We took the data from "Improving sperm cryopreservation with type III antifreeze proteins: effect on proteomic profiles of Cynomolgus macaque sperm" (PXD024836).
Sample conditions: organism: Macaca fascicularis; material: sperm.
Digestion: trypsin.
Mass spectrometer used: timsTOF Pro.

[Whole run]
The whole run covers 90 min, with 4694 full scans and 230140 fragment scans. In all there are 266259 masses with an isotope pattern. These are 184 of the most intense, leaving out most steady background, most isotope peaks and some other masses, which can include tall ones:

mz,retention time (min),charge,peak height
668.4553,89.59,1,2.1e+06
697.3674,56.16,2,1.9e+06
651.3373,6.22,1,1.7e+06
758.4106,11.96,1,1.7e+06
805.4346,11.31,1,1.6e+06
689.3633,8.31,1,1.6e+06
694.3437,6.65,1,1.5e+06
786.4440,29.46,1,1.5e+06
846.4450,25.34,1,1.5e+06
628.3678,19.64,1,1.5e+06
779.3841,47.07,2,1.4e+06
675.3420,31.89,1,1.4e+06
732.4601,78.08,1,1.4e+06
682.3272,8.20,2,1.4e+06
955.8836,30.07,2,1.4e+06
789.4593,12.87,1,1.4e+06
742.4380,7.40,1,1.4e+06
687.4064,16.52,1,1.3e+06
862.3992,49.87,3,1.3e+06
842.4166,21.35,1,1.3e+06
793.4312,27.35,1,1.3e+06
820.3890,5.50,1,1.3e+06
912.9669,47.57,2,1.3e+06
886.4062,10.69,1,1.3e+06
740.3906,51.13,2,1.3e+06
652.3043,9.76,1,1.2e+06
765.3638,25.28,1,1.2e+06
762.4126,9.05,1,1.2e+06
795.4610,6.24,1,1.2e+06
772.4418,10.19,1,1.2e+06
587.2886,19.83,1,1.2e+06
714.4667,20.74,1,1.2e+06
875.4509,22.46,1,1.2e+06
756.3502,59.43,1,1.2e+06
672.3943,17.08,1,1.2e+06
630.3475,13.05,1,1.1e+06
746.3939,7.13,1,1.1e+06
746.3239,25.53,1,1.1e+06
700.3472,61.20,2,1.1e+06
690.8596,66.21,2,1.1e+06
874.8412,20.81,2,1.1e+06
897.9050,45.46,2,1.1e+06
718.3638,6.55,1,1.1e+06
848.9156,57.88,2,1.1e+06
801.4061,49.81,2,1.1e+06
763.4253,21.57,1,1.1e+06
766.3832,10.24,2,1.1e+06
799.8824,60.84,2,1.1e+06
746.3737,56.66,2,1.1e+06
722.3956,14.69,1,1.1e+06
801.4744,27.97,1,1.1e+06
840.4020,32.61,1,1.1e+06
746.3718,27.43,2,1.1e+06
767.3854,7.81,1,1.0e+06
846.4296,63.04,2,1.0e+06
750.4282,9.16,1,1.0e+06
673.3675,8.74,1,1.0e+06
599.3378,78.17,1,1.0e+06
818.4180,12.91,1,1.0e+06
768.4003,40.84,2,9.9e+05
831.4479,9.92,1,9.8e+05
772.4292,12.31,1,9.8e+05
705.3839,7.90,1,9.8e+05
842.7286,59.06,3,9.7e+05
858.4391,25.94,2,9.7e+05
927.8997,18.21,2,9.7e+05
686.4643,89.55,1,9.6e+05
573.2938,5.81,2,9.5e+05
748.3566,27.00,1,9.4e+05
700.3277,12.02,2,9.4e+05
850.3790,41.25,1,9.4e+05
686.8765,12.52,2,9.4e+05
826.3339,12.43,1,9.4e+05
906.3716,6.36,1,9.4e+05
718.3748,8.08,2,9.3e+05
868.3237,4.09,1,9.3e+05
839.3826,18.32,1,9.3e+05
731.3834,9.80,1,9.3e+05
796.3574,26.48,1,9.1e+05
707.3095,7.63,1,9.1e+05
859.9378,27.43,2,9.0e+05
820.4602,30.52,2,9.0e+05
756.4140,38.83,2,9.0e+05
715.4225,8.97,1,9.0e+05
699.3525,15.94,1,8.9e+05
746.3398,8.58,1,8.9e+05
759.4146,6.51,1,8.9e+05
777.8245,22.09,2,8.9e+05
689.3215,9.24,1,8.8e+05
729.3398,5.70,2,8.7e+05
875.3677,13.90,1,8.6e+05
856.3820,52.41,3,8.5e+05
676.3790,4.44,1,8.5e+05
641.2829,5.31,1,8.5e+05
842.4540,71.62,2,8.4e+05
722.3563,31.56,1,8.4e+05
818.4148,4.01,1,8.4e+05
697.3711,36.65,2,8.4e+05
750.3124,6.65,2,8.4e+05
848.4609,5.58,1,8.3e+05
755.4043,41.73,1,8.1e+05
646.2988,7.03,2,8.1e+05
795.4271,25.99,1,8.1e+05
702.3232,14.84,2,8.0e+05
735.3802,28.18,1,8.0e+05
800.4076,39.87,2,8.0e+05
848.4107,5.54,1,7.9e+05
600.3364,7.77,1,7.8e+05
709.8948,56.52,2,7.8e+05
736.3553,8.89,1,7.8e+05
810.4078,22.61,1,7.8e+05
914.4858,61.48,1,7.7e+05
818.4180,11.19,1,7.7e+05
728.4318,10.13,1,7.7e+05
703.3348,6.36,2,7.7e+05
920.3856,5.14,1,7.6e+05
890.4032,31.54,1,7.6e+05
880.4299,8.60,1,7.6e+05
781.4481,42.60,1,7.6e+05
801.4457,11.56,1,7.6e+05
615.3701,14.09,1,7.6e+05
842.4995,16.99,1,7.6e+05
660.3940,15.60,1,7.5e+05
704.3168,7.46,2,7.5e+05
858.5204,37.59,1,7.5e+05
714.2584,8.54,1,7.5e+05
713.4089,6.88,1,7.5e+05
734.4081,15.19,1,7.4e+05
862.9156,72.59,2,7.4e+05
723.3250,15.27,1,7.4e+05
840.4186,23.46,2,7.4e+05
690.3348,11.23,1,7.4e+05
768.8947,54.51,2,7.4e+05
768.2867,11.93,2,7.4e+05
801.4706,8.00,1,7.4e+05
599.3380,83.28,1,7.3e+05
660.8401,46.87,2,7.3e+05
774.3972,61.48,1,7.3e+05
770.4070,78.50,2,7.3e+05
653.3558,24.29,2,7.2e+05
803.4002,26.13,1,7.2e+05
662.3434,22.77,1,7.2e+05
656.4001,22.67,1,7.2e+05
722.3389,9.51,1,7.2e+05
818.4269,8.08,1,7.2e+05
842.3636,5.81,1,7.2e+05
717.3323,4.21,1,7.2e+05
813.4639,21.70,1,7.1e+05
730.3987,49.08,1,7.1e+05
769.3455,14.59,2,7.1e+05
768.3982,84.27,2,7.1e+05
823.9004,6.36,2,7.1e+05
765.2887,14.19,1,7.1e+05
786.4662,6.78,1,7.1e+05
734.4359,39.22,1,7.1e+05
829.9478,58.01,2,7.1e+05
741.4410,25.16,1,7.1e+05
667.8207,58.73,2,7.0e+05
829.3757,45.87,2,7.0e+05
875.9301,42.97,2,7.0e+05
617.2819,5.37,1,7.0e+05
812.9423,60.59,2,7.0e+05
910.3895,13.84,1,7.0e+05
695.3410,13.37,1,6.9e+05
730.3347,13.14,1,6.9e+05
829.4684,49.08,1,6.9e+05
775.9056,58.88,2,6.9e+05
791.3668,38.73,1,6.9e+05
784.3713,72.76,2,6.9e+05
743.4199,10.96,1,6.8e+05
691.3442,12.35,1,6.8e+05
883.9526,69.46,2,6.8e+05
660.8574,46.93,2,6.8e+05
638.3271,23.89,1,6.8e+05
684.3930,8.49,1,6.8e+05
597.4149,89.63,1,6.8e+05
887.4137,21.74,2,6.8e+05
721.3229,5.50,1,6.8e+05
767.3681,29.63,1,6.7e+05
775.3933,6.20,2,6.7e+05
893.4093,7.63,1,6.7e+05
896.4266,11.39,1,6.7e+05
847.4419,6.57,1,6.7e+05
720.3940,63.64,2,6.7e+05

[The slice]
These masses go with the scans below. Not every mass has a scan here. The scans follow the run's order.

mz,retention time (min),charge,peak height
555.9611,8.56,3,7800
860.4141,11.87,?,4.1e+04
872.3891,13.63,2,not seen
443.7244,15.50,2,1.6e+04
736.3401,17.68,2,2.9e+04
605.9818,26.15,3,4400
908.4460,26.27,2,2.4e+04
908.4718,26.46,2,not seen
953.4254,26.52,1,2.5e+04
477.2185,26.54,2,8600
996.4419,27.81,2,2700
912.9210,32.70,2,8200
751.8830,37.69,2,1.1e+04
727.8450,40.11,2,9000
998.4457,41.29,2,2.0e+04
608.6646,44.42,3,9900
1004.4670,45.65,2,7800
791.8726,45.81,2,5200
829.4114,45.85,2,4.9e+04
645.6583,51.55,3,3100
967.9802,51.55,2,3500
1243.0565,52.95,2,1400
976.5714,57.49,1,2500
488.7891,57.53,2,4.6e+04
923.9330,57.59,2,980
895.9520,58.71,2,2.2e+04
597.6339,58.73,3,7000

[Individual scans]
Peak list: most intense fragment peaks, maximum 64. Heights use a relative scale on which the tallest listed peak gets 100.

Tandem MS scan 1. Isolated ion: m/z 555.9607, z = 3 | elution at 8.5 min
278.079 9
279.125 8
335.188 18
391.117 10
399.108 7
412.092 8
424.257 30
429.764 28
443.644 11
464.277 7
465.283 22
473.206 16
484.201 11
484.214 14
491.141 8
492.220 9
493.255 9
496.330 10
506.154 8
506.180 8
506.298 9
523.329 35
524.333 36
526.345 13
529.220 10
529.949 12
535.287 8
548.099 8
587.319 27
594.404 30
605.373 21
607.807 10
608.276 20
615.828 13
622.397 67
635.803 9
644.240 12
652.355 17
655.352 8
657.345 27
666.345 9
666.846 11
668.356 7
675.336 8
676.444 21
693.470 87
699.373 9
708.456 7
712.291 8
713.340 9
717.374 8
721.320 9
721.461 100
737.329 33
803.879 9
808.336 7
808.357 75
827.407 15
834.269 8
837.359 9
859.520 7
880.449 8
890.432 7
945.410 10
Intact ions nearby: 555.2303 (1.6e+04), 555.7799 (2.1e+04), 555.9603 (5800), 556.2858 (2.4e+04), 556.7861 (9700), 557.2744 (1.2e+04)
Candidates, best first: {"RPGLVVVHAEDGTTSK": "confident, 99%"}
Fragment ions: {"335.188": "y3", "424.257": "b4", "429.764": "b8(2+)", "465.283": "b9(2+)", "473.206": "y9(2+)", "493.255": "y5", "506.298": "b5-NH3", "523.329": "b5", "587.319": "b11(2+)", "594.404": "a6", "605.373": "b6-NH3", "608.276": "y6", "615.828": "b12(2+)", "622.397": "b6", "657.345": "b13-H2O(2+)", "666.345": "b13(2+)", "666.846": "b13(2+)+i", "693.470": "a7", "721.461": "b7", "737.329": "y7", "808.357": "y8", "945.410": "y9"}

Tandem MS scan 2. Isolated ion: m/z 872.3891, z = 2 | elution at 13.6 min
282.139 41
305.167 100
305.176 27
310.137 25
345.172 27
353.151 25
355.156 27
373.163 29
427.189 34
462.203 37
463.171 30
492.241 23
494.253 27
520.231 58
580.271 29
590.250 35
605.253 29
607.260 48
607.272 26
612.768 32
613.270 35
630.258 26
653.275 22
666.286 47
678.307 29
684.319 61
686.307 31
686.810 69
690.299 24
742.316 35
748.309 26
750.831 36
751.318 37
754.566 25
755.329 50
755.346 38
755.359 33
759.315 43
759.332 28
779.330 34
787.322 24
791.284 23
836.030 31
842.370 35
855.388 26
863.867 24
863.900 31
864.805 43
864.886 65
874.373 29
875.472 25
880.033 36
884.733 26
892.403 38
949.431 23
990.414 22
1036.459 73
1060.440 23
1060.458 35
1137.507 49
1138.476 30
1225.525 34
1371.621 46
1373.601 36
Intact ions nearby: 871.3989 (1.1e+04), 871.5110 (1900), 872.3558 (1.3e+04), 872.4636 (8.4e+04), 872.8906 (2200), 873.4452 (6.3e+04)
Candidates, best first: {"SGVEFSTSGHAYTDTGK": "confident, 99%"}
Fragment ions: {"305.176": "y3", "345.172": "a4", "353.151": "int(SGHA)", "355.156": "b4-H2O", "373.163": "b4", "492.241": "a5", "520.231": "b5", "607.272": "b6", "612.768": "y12(2+)", "613.270": "y12(2+)+i", "684.319": "y6", "686.307": "y13(2+)", "690.299": "b7-H2O", "742.316": "y14-NH3(2+)", "750.831": "y14(2+)", "755.359": "y7", "863.867": "prec-NH3(2+)", "892.403": "y8", "949.431": "y9", "1036.459": "y10", "1060.458": "b11", "1137.507": "y11", "1371.621": "y13"}

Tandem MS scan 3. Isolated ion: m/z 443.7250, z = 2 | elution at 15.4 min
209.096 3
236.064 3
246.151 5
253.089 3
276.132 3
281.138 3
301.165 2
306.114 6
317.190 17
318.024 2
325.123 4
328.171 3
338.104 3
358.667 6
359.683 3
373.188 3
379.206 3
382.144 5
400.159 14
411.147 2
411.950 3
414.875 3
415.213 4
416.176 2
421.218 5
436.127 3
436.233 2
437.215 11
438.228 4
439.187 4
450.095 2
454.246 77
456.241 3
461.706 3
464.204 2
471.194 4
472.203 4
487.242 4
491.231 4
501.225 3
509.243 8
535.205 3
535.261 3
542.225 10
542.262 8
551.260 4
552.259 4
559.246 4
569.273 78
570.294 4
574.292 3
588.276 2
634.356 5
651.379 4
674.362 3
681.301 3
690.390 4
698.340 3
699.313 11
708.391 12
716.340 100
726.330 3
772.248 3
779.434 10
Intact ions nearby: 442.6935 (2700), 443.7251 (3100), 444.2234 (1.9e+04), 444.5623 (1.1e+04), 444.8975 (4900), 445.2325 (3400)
Candidates, best first: {"GLFDHAAR": "confident, 99%"}
Fragment ions: {"246.151": "y2", "253.089": "int(DH)", "276.132": "y5-H2O(2+)", "317.190": "y3", "400.159": "int(FDH)", "415.213": "y7(2+)", "454.246": "y4", "471.194": "int(FDHA)", "551.260": "y5-H2O", "569.273": "y5", "699.313": "y6-NH3", "716.340": "y6"}

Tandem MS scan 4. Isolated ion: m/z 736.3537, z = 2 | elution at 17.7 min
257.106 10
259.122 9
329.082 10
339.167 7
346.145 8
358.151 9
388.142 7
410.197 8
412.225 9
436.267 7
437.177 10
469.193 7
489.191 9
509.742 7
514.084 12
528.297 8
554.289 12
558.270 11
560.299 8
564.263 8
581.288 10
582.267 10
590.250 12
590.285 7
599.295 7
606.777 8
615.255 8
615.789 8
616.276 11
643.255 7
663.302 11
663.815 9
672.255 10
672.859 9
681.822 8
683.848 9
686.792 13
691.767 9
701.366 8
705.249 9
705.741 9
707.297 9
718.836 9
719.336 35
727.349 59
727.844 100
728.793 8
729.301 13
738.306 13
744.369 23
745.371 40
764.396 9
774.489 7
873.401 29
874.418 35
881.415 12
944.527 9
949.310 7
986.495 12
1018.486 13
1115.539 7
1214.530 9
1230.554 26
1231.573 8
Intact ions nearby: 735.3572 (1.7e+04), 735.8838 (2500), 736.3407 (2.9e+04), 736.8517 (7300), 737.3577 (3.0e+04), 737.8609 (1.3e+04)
Candidates, best first: {"QIDELEGQFHQK": "confident, 99%"}
Fragment ions: {"412.225": "y3", "469.193": "b4-NH3", "558.270": "y9(2+)", "581.288": "b5-H2O", "582.267": "b5-NH3", "599.295": "b5", "606.777": "y10-H2O(2+)", "615.789": "y10(2+)", "663.302": "b11(2+)", "663.815": "y11-NH3(2+)", "727.349": "prec-H2O(2+)", "727.844": "prec-NH3(2+)", "744.369": "y6", "873.401": "y7", "986.495": "y8", "1115.539": "y9", "1230.554": "y10"}

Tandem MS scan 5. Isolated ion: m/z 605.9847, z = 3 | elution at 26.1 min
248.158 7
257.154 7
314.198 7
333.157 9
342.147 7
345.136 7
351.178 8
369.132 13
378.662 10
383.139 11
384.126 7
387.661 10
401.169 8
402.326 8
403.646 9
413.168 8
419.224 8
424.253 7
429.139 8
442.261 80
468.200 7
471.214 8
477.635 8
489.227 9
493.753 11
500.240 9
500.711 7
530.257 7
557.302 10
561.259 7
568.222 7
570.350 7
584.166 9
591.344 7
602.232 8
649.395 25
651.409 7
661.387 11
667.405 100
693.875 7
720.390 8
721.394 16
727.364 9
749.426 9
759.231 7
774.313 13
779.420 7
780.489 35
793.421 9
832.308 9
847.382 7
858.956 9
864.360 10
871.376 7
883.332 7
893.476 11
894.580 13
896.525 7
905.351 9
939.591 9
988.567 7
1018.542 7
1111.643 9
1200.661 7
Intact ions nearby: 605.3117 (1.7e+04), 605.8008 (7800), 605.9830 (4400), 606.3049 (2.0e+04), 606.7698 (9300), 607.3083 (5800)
Candidates, best first: {"TAGEASTSSMLIPKPPTK": "probable, 90%"}
Fragment ions: {"248.158": "y2", "345.136": "int(GEAS)", "424.253": "y4-H2O", "442.261": "y4", "570.350": "y5", "649.395": "y6-H2O", "667.405": "y6", "693.875": "y13(2+)", "720.390": "y14-H2O(2+)", "727.364": "b15-H2O(2+)", "774.313": "b9-H2O", "780.489": "y7", "905.351": "b10-H2O", "1111.643": "y10"}

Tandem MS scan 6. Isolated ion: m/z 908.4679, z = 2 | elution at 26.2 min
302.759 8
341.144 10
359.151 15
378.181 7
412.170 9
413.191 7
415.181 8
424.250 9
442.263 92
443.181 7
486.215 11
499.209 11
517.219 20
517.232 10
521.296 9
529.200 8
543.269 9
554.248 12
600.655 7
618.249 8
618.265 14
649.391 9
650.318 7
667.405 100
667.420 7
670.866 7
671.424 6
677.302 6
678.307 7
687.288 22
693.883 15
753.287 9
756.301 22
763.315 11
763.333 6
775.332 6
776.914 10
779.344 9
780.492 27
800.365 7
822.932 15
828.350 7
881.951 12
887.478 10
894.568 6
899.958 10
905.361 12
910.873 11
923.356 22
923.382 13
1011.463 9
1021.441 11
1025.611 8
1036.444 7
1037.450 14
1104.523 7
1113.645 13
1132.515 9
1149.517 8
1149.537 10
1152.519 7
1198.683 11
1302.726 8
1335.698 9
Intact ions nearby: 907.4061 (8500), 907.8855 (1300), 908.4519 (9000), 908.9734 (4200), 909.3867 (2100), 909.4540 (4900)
Same neutral mass as scan 5, at another charge and at about the same time. Shared peaks include that scan's y4, y6, y7 and y13(2+).
Candidates, best first: {"TAGEASTSSMLIPKPPTK": "probable, 90%"}
Fragment ions: {"341.144": "b4-H2O", "359.151": "b4", "424.250": "y4-H2O", "442.263": "y4", "499.209": "b6-H2O", "517.219": "b6", "618.265": "b7", "649.391": "y6-H2O", "667.420": "y6", "687.288": "b8-H2O", "693.883": "y13(2+)", "780.492": "y7", "899.958": "prec-NH3(2+)", "905.361": "b10-H2O", "923.382": "b10", "1036.444": "b11", "1149.537": "b12", "1198.683": "y11"}

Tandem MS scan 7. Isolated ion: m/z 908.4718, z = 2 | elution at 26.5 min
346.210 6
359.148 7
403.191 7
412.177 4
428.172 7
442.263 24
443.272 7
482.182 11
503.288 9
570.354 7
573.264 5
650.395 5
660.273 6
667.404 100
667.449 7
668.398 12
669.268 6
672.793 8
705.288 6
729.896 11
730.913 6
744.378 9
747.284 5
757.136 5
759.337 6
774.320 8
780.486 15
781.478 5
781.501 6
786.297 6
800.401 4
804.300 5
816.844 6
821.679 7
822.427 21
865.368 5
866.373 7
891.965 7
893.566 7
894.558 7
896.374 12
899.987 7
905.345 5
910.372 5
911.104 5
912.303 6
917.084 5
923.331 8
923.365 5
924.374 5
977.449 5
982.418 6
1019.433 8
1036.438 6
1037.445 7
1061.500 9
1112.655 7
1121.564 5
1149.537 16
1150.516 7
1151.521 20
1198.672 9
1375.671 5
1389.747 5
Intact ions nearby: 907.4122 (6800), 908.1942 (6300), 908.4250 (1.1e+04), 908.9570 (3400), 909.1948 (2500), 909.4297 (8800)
Same neutral mass as scan 5, at another charge and at about the same time. Shared peaks include scan 5's y4, y5, y6 and y7.
Candidates, best first: {"TAGEASTSSMLIPKPPTK": "probable, 90%"}
Fragment ions: {"359.148": "b4", "412.177": "b5-H2O", "442.263": "y4", "570.354": "y5", "667.404": "y6", "774.320": "b9-H2O", "780.486": "y7", "822.427": "y16(2+)", "893.566": "y8", "923.365": "b10", "924.374": "b10+i", "1149.537": "b12", "1198.672": "y11"}

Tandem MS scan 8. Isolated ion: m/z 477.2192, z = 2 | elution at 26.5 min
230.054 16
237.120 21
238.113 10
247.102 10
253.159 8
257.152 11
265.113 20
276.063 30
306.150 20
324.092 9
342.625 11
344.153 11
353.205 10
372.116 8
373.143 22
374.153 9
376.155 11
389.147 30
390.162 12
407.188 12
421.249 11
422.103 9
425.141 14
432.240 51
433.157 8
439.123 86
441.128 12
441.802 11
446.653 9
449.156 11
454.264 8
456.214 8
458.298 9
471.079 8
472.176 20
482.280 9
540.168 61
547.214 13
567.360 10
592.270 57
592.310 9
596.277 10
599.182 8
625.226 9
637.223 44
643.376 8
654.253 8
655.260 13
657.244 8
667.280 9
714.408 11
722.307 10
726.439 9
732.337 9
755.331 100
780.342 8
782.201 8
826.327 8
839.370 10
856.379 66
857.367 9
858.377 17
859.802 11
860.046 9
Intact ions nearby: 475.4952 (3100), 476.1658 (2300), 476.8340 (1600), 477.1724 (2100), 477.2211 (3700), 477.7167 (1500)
Candidates, best first: {"PTYC(+57.02)DLGK": "confident, 99%"}
Fragment ions: {"344.153": "b3-H2O", "389.147": "int(C(+57.02)DL)", "425.141": "int(TYC(+57.02))", "432.240": "y4", "439.123": "int(YC(+57.02)D)", "540.168": "int(TYC(+57.02)D)", "592.270": "y5", "637.223": "b5", "755.331": "y6", "856.379": "y7"}

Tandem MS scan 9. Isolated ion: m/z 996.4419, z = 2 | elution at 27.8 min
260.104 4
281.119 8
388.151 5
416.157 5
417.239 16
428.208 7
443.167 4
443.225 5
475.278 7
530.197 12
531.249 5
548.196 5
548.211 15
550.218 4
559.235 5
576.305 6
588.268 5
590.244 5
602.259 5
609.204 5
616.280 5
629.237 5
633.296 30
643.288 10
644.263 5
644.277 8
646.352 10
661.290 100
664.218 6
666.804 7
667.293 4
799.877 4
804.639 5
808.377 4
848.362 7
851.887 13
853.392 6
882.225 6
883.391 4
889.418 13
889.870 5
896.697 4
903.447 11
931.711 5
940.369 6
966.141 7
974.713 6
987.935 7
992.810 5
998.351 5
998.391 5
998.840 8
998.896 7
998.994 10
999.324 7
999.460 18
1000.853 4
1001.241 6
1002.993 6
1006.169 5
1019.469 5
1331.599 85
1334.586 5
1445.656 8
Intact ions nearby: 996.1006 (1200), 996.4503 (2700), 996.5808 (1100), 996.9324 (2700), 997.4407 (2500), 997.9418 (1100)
Candidates, best first: {"SMASGGGIPTDDEQATGLER": "probable, 90%"}
Fragment ions: {"416.157": "b5-H2O", "417.239": "y3", "530.197": "b7-H2O", "548.211": "b7", "633.296": "a8", "643.288": "b8-H2O", "646.352": "y6", "661.290": "b8", "799.877": "y16-NH3(2+)", "808.377": "y16(2+)", "851.887": "y17(2+)", "903.447": "y8", "987.935": "prec-NH3(2+)", "1331.599": "y12"}

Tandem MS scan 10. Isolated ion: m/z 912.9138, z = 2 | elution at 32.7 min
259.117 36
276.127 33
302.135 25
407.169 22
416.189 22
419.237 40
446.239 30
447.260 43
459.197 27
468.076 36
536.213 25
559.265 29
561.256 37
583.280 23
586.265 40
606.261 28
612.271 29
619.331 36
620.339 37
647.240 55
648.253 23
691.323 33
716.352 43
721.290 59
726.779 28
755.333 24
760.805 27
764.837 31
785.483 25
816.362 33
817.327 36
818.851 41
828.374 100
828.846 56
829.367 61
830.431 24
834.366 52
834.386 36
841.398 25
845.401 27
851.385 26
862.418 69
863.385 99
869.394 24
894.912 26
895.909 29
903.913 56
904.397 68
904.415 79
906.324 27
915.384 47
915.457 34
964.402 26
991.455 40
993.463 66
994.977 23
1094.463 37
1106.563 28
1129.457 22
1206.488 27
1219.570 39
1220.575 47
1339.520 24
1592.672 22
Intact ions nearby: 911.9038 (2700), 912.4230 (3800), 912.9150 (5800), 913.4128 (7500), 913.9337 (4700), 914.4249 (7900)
Candidates, best first: {"VAQFC(+57.02)DIEENATNVSK": "confident, 99%"}
Fragment ions: {"446.239": "b4", "447.260": "y4", "536.213": "int(FC(+57.02)DI)", "606.261": "b5", "619.331": "y6", "716.352": "y7-NH3", "721.290": "b6", "755.333": "y13-NH3(2+)", "816.362": "b7-H2O", "818.851": "y14-H2O(2+)", "834.386": "b7", "845.401": "y8-NH3", "862.418": "y8", "863.385": "y15(2+)", "903.913": "prec-H2O(2+)", "904.415": "prec-NH3(2+)", "991.455": "y9", "1206.488": "b10", "1219.570": "y11", "1220.575": "y11+i"}

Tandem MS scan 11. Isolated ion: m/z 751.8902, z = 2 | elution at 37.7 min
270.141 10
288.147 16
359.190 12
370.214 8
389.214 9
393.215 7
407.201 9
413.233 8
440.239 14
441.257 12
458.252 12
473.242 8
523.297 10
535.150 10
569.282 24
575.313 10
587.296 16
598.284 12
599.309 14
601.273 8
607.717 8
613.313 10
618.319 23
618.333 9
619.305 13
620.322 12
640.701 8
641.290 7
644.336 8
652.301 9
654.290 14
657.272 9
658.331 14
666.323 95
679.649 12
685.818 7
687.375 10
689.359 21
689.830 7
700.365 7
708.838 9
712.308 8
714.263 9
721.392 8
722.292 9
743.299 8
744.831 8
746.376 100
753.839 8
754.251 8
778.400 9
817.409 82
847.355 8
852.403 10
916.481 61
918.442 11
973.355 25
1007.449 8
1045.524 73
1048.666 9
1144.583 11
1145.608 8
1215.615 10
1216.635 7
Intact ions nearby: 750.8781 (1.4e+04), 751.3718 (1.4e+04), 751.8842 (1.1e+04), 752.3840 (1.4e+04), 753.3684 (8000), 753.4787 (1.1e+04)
Candidates, best first: {"TSVAVEVAGAPSWTK": "confident, 99%"}
Fragment ions: {"270.141": "b3-H2O", "288.147": "b3", "359.190": "b4", "440.239": "b5-H2O", "458.252": "b5", "569.282": "b6-H2O", "587.296": "b6", "599.309": "y12-H2O(2+)", "618.319": "y5", "689.359": "y6", "746.376": "y7", "817.409": "y8", "916.481": "y9", "1045.524": "y10", "1144.583": "y11", "1215.615": "y12"}

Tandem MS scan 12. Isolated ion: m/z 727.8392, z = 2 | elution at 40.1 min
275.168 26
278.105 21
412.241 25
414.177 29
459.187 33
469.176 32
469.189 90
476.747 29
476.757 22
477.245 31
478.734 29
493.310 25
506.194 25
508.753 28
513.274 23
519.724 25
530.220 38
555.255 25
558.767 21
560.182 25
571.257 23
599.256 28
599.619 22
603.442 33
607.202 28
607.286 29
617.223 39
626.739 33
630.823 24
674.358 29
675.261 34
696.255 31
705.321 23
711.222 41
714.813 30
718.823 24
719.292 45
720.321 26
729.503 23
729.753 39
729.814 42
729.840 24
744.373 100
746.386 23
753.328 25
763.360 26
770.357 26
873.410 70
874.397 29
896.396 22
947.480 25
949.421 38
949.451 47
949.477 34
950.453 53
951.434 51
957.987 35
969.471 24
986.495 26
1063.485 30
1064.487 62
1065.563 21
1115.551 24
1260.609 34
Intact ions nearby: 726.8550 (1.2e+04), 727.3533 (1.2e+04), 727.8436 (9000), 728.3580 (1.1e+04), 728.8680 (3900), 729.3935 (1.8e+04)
Against scan 4, this peptide measures about 17.03 Da lighter. Recurring here: scan 4's y6, y7, y8 and y9.
Candidates, best first: {"(-17.03)-QIDELEGQFHQK": "confident, 99%"}
Fragment ions: {"275.168": "y2", "469.189": "b4", "607.286": "y10-NH3(2+)", "744.373": "y6", "873.410": "y7", "896.396": "b8", "969.471": "y8-NH3", "986.495": "y8", "1115.551": "y9"}

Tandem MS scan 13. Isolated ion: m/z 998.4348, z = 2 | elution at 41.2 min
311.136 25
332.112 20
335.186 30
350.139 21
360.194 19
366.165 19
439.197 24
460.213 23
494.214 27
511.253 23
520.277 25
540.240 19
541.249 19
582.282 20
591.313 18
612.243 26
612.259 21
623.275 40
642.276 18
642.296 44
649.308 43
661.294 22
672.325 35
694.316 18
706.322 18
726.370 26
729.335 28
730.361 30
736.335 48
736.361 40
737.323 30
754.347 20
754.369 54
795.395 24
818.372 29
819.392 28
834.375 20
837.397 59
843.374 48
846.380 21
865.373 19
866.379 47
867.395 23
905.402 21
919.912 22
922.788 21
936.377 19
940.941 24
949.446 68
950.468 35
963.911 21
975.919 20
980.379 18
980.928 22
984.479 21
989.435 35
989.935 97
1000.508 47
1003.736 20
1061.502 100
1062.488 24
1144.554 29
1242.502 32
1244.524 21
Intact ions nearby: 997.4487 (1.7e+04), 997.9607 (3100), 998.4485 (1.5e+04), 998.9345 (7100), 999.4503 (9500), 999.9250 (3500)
Candidates, best first: {"YFQTTLT(+79.97)PVESEANTSK": "confident, 98%"}
Fragment ions: {"311.136": "b2", "335.186": "y3", "439.197": "b3", "520.277": "y5", "540.240": "b4", "623.275": "b5-H2O", "649.308": "y6", "726.370": "a6", "730.361": "y14-H3PO4(2+)", "736.335": "y7", "736.361": "b6-H2O", "754.369": "b6", "834.375": "y15-H2O(2+)", "837.397": "b7-H3PO4", "843.374": "y15(2+)", "865.373": "y8", "949.446": "prec-H3PO4(2+)", "989.435": "prec-H2O(2+)", "989.935": "prec-NH3(2+)", "1061.502": "y10", "1144.554": "y11-H3PO4", "1242.502": "y11"}

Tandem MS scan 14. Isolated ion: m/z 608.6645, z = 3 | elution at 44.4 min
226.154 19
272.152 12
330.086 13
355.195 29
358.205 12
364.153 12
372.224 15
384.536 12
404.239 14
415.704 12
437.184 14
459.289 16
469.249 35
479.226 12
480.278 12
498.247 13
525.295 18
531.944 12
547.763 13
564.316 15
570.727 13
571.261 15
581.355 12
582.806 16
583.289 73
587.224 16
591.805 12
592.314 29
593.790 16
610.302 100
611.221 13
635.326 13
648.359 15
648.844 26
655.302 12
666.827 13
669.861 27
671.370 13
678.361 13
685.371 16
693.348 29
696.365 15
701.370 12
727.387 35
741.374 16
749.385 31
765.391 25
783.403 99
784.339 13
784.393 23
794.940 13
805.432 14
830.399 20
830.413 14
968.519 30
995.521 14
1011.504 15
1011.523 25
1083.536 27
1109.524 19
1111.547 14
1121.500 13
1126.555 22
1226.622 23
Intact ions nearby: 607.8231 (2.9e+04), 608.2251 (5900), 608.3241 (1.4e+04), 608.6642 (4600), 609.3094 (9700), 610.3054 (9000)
Candidates, best first: not identified

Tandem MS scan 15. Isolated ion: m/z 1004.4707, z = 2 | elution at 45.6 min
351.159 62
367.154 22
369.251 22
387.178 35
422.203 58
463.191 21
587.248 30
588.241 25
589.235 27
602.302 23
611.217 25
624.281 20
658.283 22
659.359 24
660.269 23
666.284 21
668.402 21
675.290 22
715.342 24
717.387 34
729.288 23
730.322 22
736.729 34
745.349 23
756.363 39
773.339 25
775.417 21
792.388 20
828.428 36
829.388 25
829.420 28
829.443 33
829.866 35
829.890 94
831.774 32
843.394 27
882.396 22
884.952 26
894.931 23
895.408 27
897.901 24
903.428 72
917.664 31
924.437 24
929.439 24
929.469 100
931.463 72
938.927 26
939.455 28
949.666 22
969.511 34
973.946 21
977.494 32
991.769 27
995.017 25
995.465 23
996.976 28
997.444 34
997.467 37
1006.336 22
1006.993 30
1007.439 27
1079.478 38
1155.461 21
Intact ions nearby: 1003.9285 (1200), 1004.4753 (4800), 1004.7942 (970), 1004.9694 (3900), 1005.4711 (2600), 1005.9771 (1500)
Candidates, best first: {"TLKPDIC(+57.02)TPPSSSMAAFAN": "likely, 80%"}
Fragment ions: {"422.203": "y4", "624.281": "y6", "668.402": "b6", "828.428": "b7", "829.388": "b16(2+)", "929.439": "b18-H2O(2+)", "929.469": "b8", "995.465": "prec-H2O(2+)", "1079.478": "y11"}

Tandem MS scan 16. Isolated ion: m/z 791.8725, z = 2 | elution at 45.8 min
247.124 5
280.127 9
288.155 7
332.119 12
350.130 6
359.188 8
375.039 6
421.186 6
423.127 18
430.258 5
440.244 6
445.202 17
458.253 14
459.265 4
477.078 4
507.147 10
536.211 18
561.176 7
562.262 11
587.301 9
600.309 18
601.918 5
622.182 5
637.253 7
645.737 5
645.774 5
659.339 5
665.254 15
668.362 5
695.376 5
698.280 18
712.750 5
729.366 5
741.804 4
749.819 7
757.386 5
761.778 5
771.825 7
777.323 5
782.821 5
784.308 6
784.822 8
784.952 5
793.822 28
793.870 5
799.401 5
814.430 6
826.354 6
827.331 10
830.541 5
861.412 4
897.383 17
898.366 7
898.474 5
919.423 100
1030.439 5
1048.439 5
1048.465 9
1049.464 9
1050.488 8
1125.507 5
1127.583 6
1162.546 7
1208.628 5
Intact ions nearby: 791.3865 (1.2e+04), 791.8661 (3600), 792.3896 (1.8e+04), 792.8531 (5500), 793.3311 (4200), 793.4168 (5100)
Relative to scan 11, the neutral mass is about 79.96 Da heavier. The peaks in common include that scan's b3, b4, b5 and b6. Moved by the same mass: that scan's y5 to 698.280, y7 to 826.354, y8 to 897.383, y10 to 1125.507.
Candidates, best first: {"TSVAVEVAGAPS(+79.97)WTK": "possible, 60%", "TSVAVEVAGAPSWT(+79.97)K": "unlikely, 35%"}
The fragments leave the site open.
Fragment ions (top candidate): {"288.155": "b3", "359.188": "b4", "440.244": "b5-H2O", "458.253": "b5", "587.301": "b6", "600.309": "y5-H3PO4", "668.362": "b7-H2O", "698.280": "y5", "799.401": "y8-H3PO4", "814.430": "b9", "826.354": "y7", "897.383": "y8", "898.474": "y9-H3PO4", "1125.507": "y10"}

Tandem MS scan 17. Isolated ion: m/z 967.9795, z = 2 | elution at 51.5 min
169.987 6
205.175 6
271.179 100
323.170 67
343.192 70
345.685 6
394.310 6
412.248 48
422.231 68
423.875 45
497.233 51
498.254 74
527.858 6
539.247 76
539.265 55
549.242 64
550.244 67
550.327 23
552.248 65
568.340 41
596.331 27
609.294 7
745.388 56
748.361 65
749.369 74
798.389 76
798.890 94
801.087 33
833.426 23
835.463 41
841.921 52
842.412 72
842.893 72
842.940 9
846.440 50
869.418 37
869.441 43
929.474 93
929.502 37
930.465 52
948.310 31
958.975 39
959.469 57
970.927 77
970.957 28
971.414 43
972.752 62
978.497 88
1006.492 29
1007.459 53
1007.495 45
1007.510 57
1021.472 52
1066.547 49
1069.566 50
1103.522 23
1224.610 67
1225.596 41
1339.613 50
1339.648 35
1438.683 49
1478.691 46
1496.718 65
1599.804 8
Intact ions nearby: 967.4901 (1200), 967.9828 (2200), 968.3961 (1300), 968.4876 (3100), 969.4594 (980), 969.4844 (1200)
Candidates, best first: {"GPVSVGVDASHPSFFLYR": "probable, 90%"}
Fragment ions: {"323.170": "b4-H2O", "568.340": "a7", "596.331": "b7", "748.361": "y13(2+)", "869.441": "b10", "929.474": "y7", "930.465": "y17-H2O(2+)", "958.975": "prec-H2O(2+)", "959.469": "prec-NH3(2+)", "978.497": "a11", "1006.492": "b11", "1066.547": "y8", "1224.610": "y10", "1339.648": "y11", "1438.683": "y12", "1478.691": "y13-NH3"}

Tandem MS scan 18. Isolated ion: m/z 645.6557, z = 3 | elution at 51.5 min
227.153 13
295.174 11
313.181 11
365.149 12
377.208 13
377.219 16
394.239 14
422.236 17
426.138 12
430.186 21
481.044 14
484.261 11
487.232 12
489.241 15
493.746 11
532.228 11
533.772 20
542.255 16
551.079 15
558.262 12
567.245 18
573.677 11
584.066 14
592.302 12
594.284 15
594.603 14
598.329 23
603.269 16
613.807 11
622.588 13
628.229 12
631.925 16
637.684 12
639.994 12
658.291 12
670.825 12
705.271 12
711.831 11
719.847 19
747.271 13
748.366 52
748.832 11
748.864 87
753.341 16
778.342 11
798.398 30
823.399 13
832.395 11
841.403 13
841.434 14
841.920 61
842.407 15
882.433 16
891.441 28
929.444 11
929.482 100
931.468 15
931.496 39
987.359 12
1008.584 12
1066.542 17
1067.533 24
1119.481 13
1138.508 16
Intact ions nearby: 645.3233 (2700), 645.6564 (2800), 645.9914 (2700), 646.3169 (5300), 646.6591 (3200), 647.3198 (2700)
Same neutral mass as scan 17, at another charge and at about the same time. Shared peaks include scan 17's y7, y8 and y13(2+).
Candidates, best first: {"GPVSVGVDASHPSFFLYR": "probable, 90%"}
Fragment ions: {"422.236": "b5-H2O", "533.772": "y8(2+)", "598.329": "y4", "639.994": "prec-NH3(3+)", "719.847": "y12(2+)", "748.366": "y13(2+)", "748.864": "y13(2+)+i", "832.395": "y15-H2O(2+)", "841.403": "y15(2+)", "882.433": "y16-NH3(2+)", "929.482": "y7", "1066.542": "y8"}

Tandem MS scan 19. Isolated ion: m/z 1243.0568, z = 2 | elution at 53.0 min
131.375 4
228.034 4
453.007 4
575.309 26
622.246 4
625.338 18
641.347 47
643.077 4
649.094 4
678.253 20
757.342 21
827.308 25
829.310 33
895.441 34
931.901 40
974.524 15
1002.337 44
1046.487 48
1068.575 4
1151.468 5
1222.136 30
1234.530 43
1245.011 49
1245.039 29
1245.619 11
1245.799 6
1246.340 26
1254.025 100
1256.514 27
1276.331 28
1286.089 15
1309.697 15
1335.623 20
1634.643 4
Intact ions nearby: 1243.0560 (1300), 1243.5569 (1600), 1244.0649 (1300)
Candidates, best first: {"SC(+57.02)FAMTEPQVASSDATNIEASIR": "possible, 55%"}
Fragment ions: {"575.309": "y5", "827.308": "b7", "974.524": "y9", "1151.468": "b10", "1245.619": "y12-H2O"}

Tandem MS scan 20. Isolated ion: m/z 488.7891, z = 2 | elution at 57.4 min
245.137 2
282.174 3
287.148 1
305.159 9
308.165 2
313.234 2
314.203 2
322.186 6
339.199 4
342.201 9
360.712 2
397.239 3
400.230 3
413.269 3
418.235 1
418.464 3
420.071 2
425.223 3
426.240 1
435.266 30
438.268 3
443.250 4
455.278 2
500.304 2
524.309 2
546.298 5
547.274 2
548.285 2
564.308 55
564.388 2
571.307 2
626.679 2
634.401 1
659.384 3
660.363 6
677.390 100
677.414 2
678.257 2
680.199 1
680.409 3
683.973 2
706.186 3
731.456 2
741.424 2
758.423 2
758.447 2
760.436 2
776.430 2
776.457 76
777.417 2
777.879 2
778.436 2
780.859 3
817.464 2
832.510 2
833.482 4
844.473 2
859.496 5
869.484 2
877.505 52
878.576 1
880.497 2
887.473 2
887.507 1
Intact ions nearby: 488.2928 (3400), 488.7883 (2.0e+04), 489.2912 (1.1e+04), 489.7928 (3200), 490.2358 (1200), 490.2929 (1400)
Candidates, best first: {"VTVLELFR": "confident, 99%"}
Fragment ions: {"305.159": "y2-NH3", "314.203": "int(TVL)", "322.186": "y2", "339.199": "y5(2+)", "342.201": "int(VLE)", "413.269": "b4", "435.266": "y3", "455.278": "int(VLEL)", "546.298": "y4-H2O", "564.308": "y4", "659.384": "y5-H2O", "660.363": "y5-NH3", "677.390": "y5", "758.447": "y6-H2O", "776.457": "y6", "859.496": "y7-H2O", "877.505": "y7"}

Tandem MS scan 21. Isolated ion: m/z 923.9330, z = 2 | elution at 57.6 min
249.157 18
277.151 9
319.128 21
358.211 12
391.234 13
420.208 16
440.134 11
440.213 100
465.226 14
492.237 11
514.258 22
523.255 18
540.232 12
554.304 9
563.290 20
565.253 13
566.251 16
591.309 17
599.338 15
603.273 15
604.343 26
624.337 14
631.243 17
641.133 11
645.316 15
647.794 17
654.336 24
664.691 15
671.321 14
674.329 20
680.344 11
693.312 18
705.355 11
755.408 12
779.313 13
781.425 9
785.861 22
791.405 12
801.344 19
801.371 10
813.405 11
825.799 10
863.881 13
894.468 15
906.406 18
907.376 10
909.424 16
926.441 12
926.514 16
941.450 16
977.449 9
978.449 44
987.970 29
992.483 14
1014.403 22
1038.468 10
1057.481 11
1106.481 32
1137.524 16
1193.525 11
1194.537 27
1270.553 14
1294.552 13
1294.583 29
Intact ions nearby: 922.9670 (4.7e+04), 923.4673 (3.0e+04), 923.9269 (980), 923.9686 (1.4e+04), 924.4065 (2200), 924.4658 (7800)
Candidates, best first: {"LYYLTSEADVEAVMDK": "confident, 99%"}
Fragment ions: {"249.157": "a2", "277.151": "b2", "440.213": "b3", "465.226": "int(YLTS)", "492.237": "y4", "563.290": "y5", "647.794": "y12(2+)", "654.336": "b5", "674.329": "y6-H2O", "785.861": "y14(2+)", "791.405": "y7", "906.406": "y8", "941.450": "b8", "977.449": "y9", "1038.468": "b9-H2O", "1106.481": "y10", "1137.524": "b10-H2O", "1193.525": "y11", "1294.583": "y12"}

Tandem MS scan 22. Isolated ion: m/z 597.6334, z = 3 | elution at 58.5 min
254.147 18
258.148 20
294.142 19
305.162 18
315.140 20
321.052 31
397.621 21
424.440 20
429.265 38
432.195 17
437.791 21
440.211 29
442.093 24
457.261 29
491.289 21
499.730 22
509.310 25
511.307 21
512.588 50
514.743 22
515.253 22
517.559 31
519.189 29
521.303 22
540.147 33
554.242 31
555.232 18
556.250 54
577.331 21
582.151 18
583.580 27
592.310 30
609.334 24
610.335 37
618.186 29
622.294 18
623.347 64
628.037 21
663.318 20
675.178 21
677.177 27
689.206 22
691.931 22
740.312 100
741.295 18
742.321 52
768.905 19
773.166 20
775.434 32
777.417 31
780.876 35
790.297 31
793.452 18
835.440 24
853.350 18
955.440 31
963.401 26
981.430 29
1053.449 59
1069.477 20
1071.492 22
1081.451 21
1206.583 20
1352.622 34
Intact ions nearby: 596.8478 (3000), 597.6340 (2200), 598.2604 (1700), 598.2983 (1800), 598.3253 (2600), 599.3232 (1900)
Candidates, best first: {"VNPIQGLASK(+43.01)WDYEK": "possible, 40%"}
Fragment ions: {"258.148": "y2-H2O", "294.142": "b3-NH3", "499.730": "y7(2+)", "554.242": "y4", "592.310": "b6-NH3", "609.334": "b6", "610.335": "b11-H2O(2+)", "740.312": "y5", "775.434": "b8-H2O", "780.876": "y13-NH3(2+)", "793.452": "b8", "981.430": "y7-NH3", "1069.477": "y8"}

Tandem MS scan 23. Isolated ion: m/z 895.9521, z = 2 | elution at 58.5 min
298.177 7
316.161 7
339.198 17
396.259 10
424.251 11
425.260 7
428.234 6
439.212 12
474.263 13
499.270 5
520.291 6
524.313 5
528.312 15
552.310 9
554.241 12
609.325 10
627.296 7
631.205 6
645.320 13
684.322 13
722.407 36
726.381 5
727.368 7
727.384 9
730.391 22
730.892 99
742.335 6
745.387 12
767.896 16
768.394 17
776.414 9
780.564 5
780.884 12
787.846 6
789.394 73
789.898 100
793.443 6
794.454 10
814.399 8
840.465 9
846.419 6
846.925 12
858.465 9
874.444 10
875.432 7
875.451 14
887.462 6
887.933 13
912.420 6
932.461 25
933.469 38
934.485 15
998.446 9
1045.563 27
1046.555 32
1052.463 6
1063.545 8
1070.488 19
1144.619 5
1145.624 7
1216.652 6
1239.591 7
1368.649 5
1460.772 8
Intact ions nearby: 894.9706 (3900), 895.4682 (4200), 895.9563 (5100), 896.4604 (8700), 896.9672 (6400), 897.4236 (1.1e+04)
Candidates, best first: {"VNPIQGLASK(+43.01)WDYEK": "likely, 70%"}
Fragment ions: {"339.198": "int(PIQ)", "396.259": "a4", "424.251": "b4", "439.212": "y3", "524.313": "a5", "552.310": "b5", "554.241": "y4", "609.325": "b6", "684.322": "y11(2+)", "722.407": "b7", "776.414": "b8-NH3", "780.884": "y13-NH3(2+)", "789.394": "y13(2+)", "789.898": "y13(2+)+i", "793.443": "b8", "814.399": "b14-NH3(2+)", "846.419": "y14(2+)", "846.925": "y14(2+)+i", "998.446": "y7", "1052.463": "y8-NH3", "1239.591": "y10"}

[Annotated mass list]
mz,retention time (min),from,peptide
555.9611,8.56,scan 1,RPGLVVVHAEDGTTSK
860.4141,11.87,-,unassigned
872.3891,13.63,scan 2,SGVEFSTSGHAYTDTGK
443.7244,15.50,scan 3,GLFDHAAR
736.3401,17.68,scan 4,QIDELEGQFHQK
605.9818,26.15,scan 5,TAGEASTSSMLIPKPPTK
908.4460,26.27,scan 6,TAGEASTSSMLIPKPPTK
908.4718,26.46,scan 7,TAGEASTSSMLIPKPPTK
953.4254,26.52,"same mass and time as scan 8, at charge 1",PTYC(+57.02)DLGK
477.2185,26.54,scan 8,PTYC(+57.02)DLGK
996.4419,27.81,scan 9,SMASGGGIPTDDEQATGLER
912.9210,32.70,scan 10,VAQFC(+57.02)DIEENATNVSK
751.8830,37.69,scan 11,TSVAVEVAGAPSWTK
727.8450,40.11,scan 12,(-17.03)-QIDELEGQFHQK
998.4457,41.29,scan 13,YFQTTLT(+79.97)PVESEANTSK
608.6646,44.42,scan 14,unassigned
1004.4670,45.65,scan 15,TLKPDIC(+57.02)TPPSSSMAAFAN (uncertain)
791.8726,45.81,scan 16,TSVAVEVAGAPS(+79.97)WTK (site uncertain)
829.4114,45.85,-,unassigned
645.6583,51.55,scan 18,GPVSVGVDASHPSFFLYR
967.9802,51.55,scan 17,GPVSVGVDASHPSFFLYR
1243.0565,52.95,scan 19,SC(+57.02)FAMTEPQVASSDATNIEASIR (uncertain)
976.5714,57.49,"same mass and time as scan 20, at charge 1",VTVLELFR
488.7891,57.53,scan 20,VTVLELFR
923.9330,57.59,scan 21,LYYLTSEADVEAVMDK
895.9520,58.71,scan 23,VNPIQGLASK(+43.01)WDYEK (uncertain)
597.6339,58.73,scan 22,VNPIQGLASK(+43.01)WDYEK (only a guess)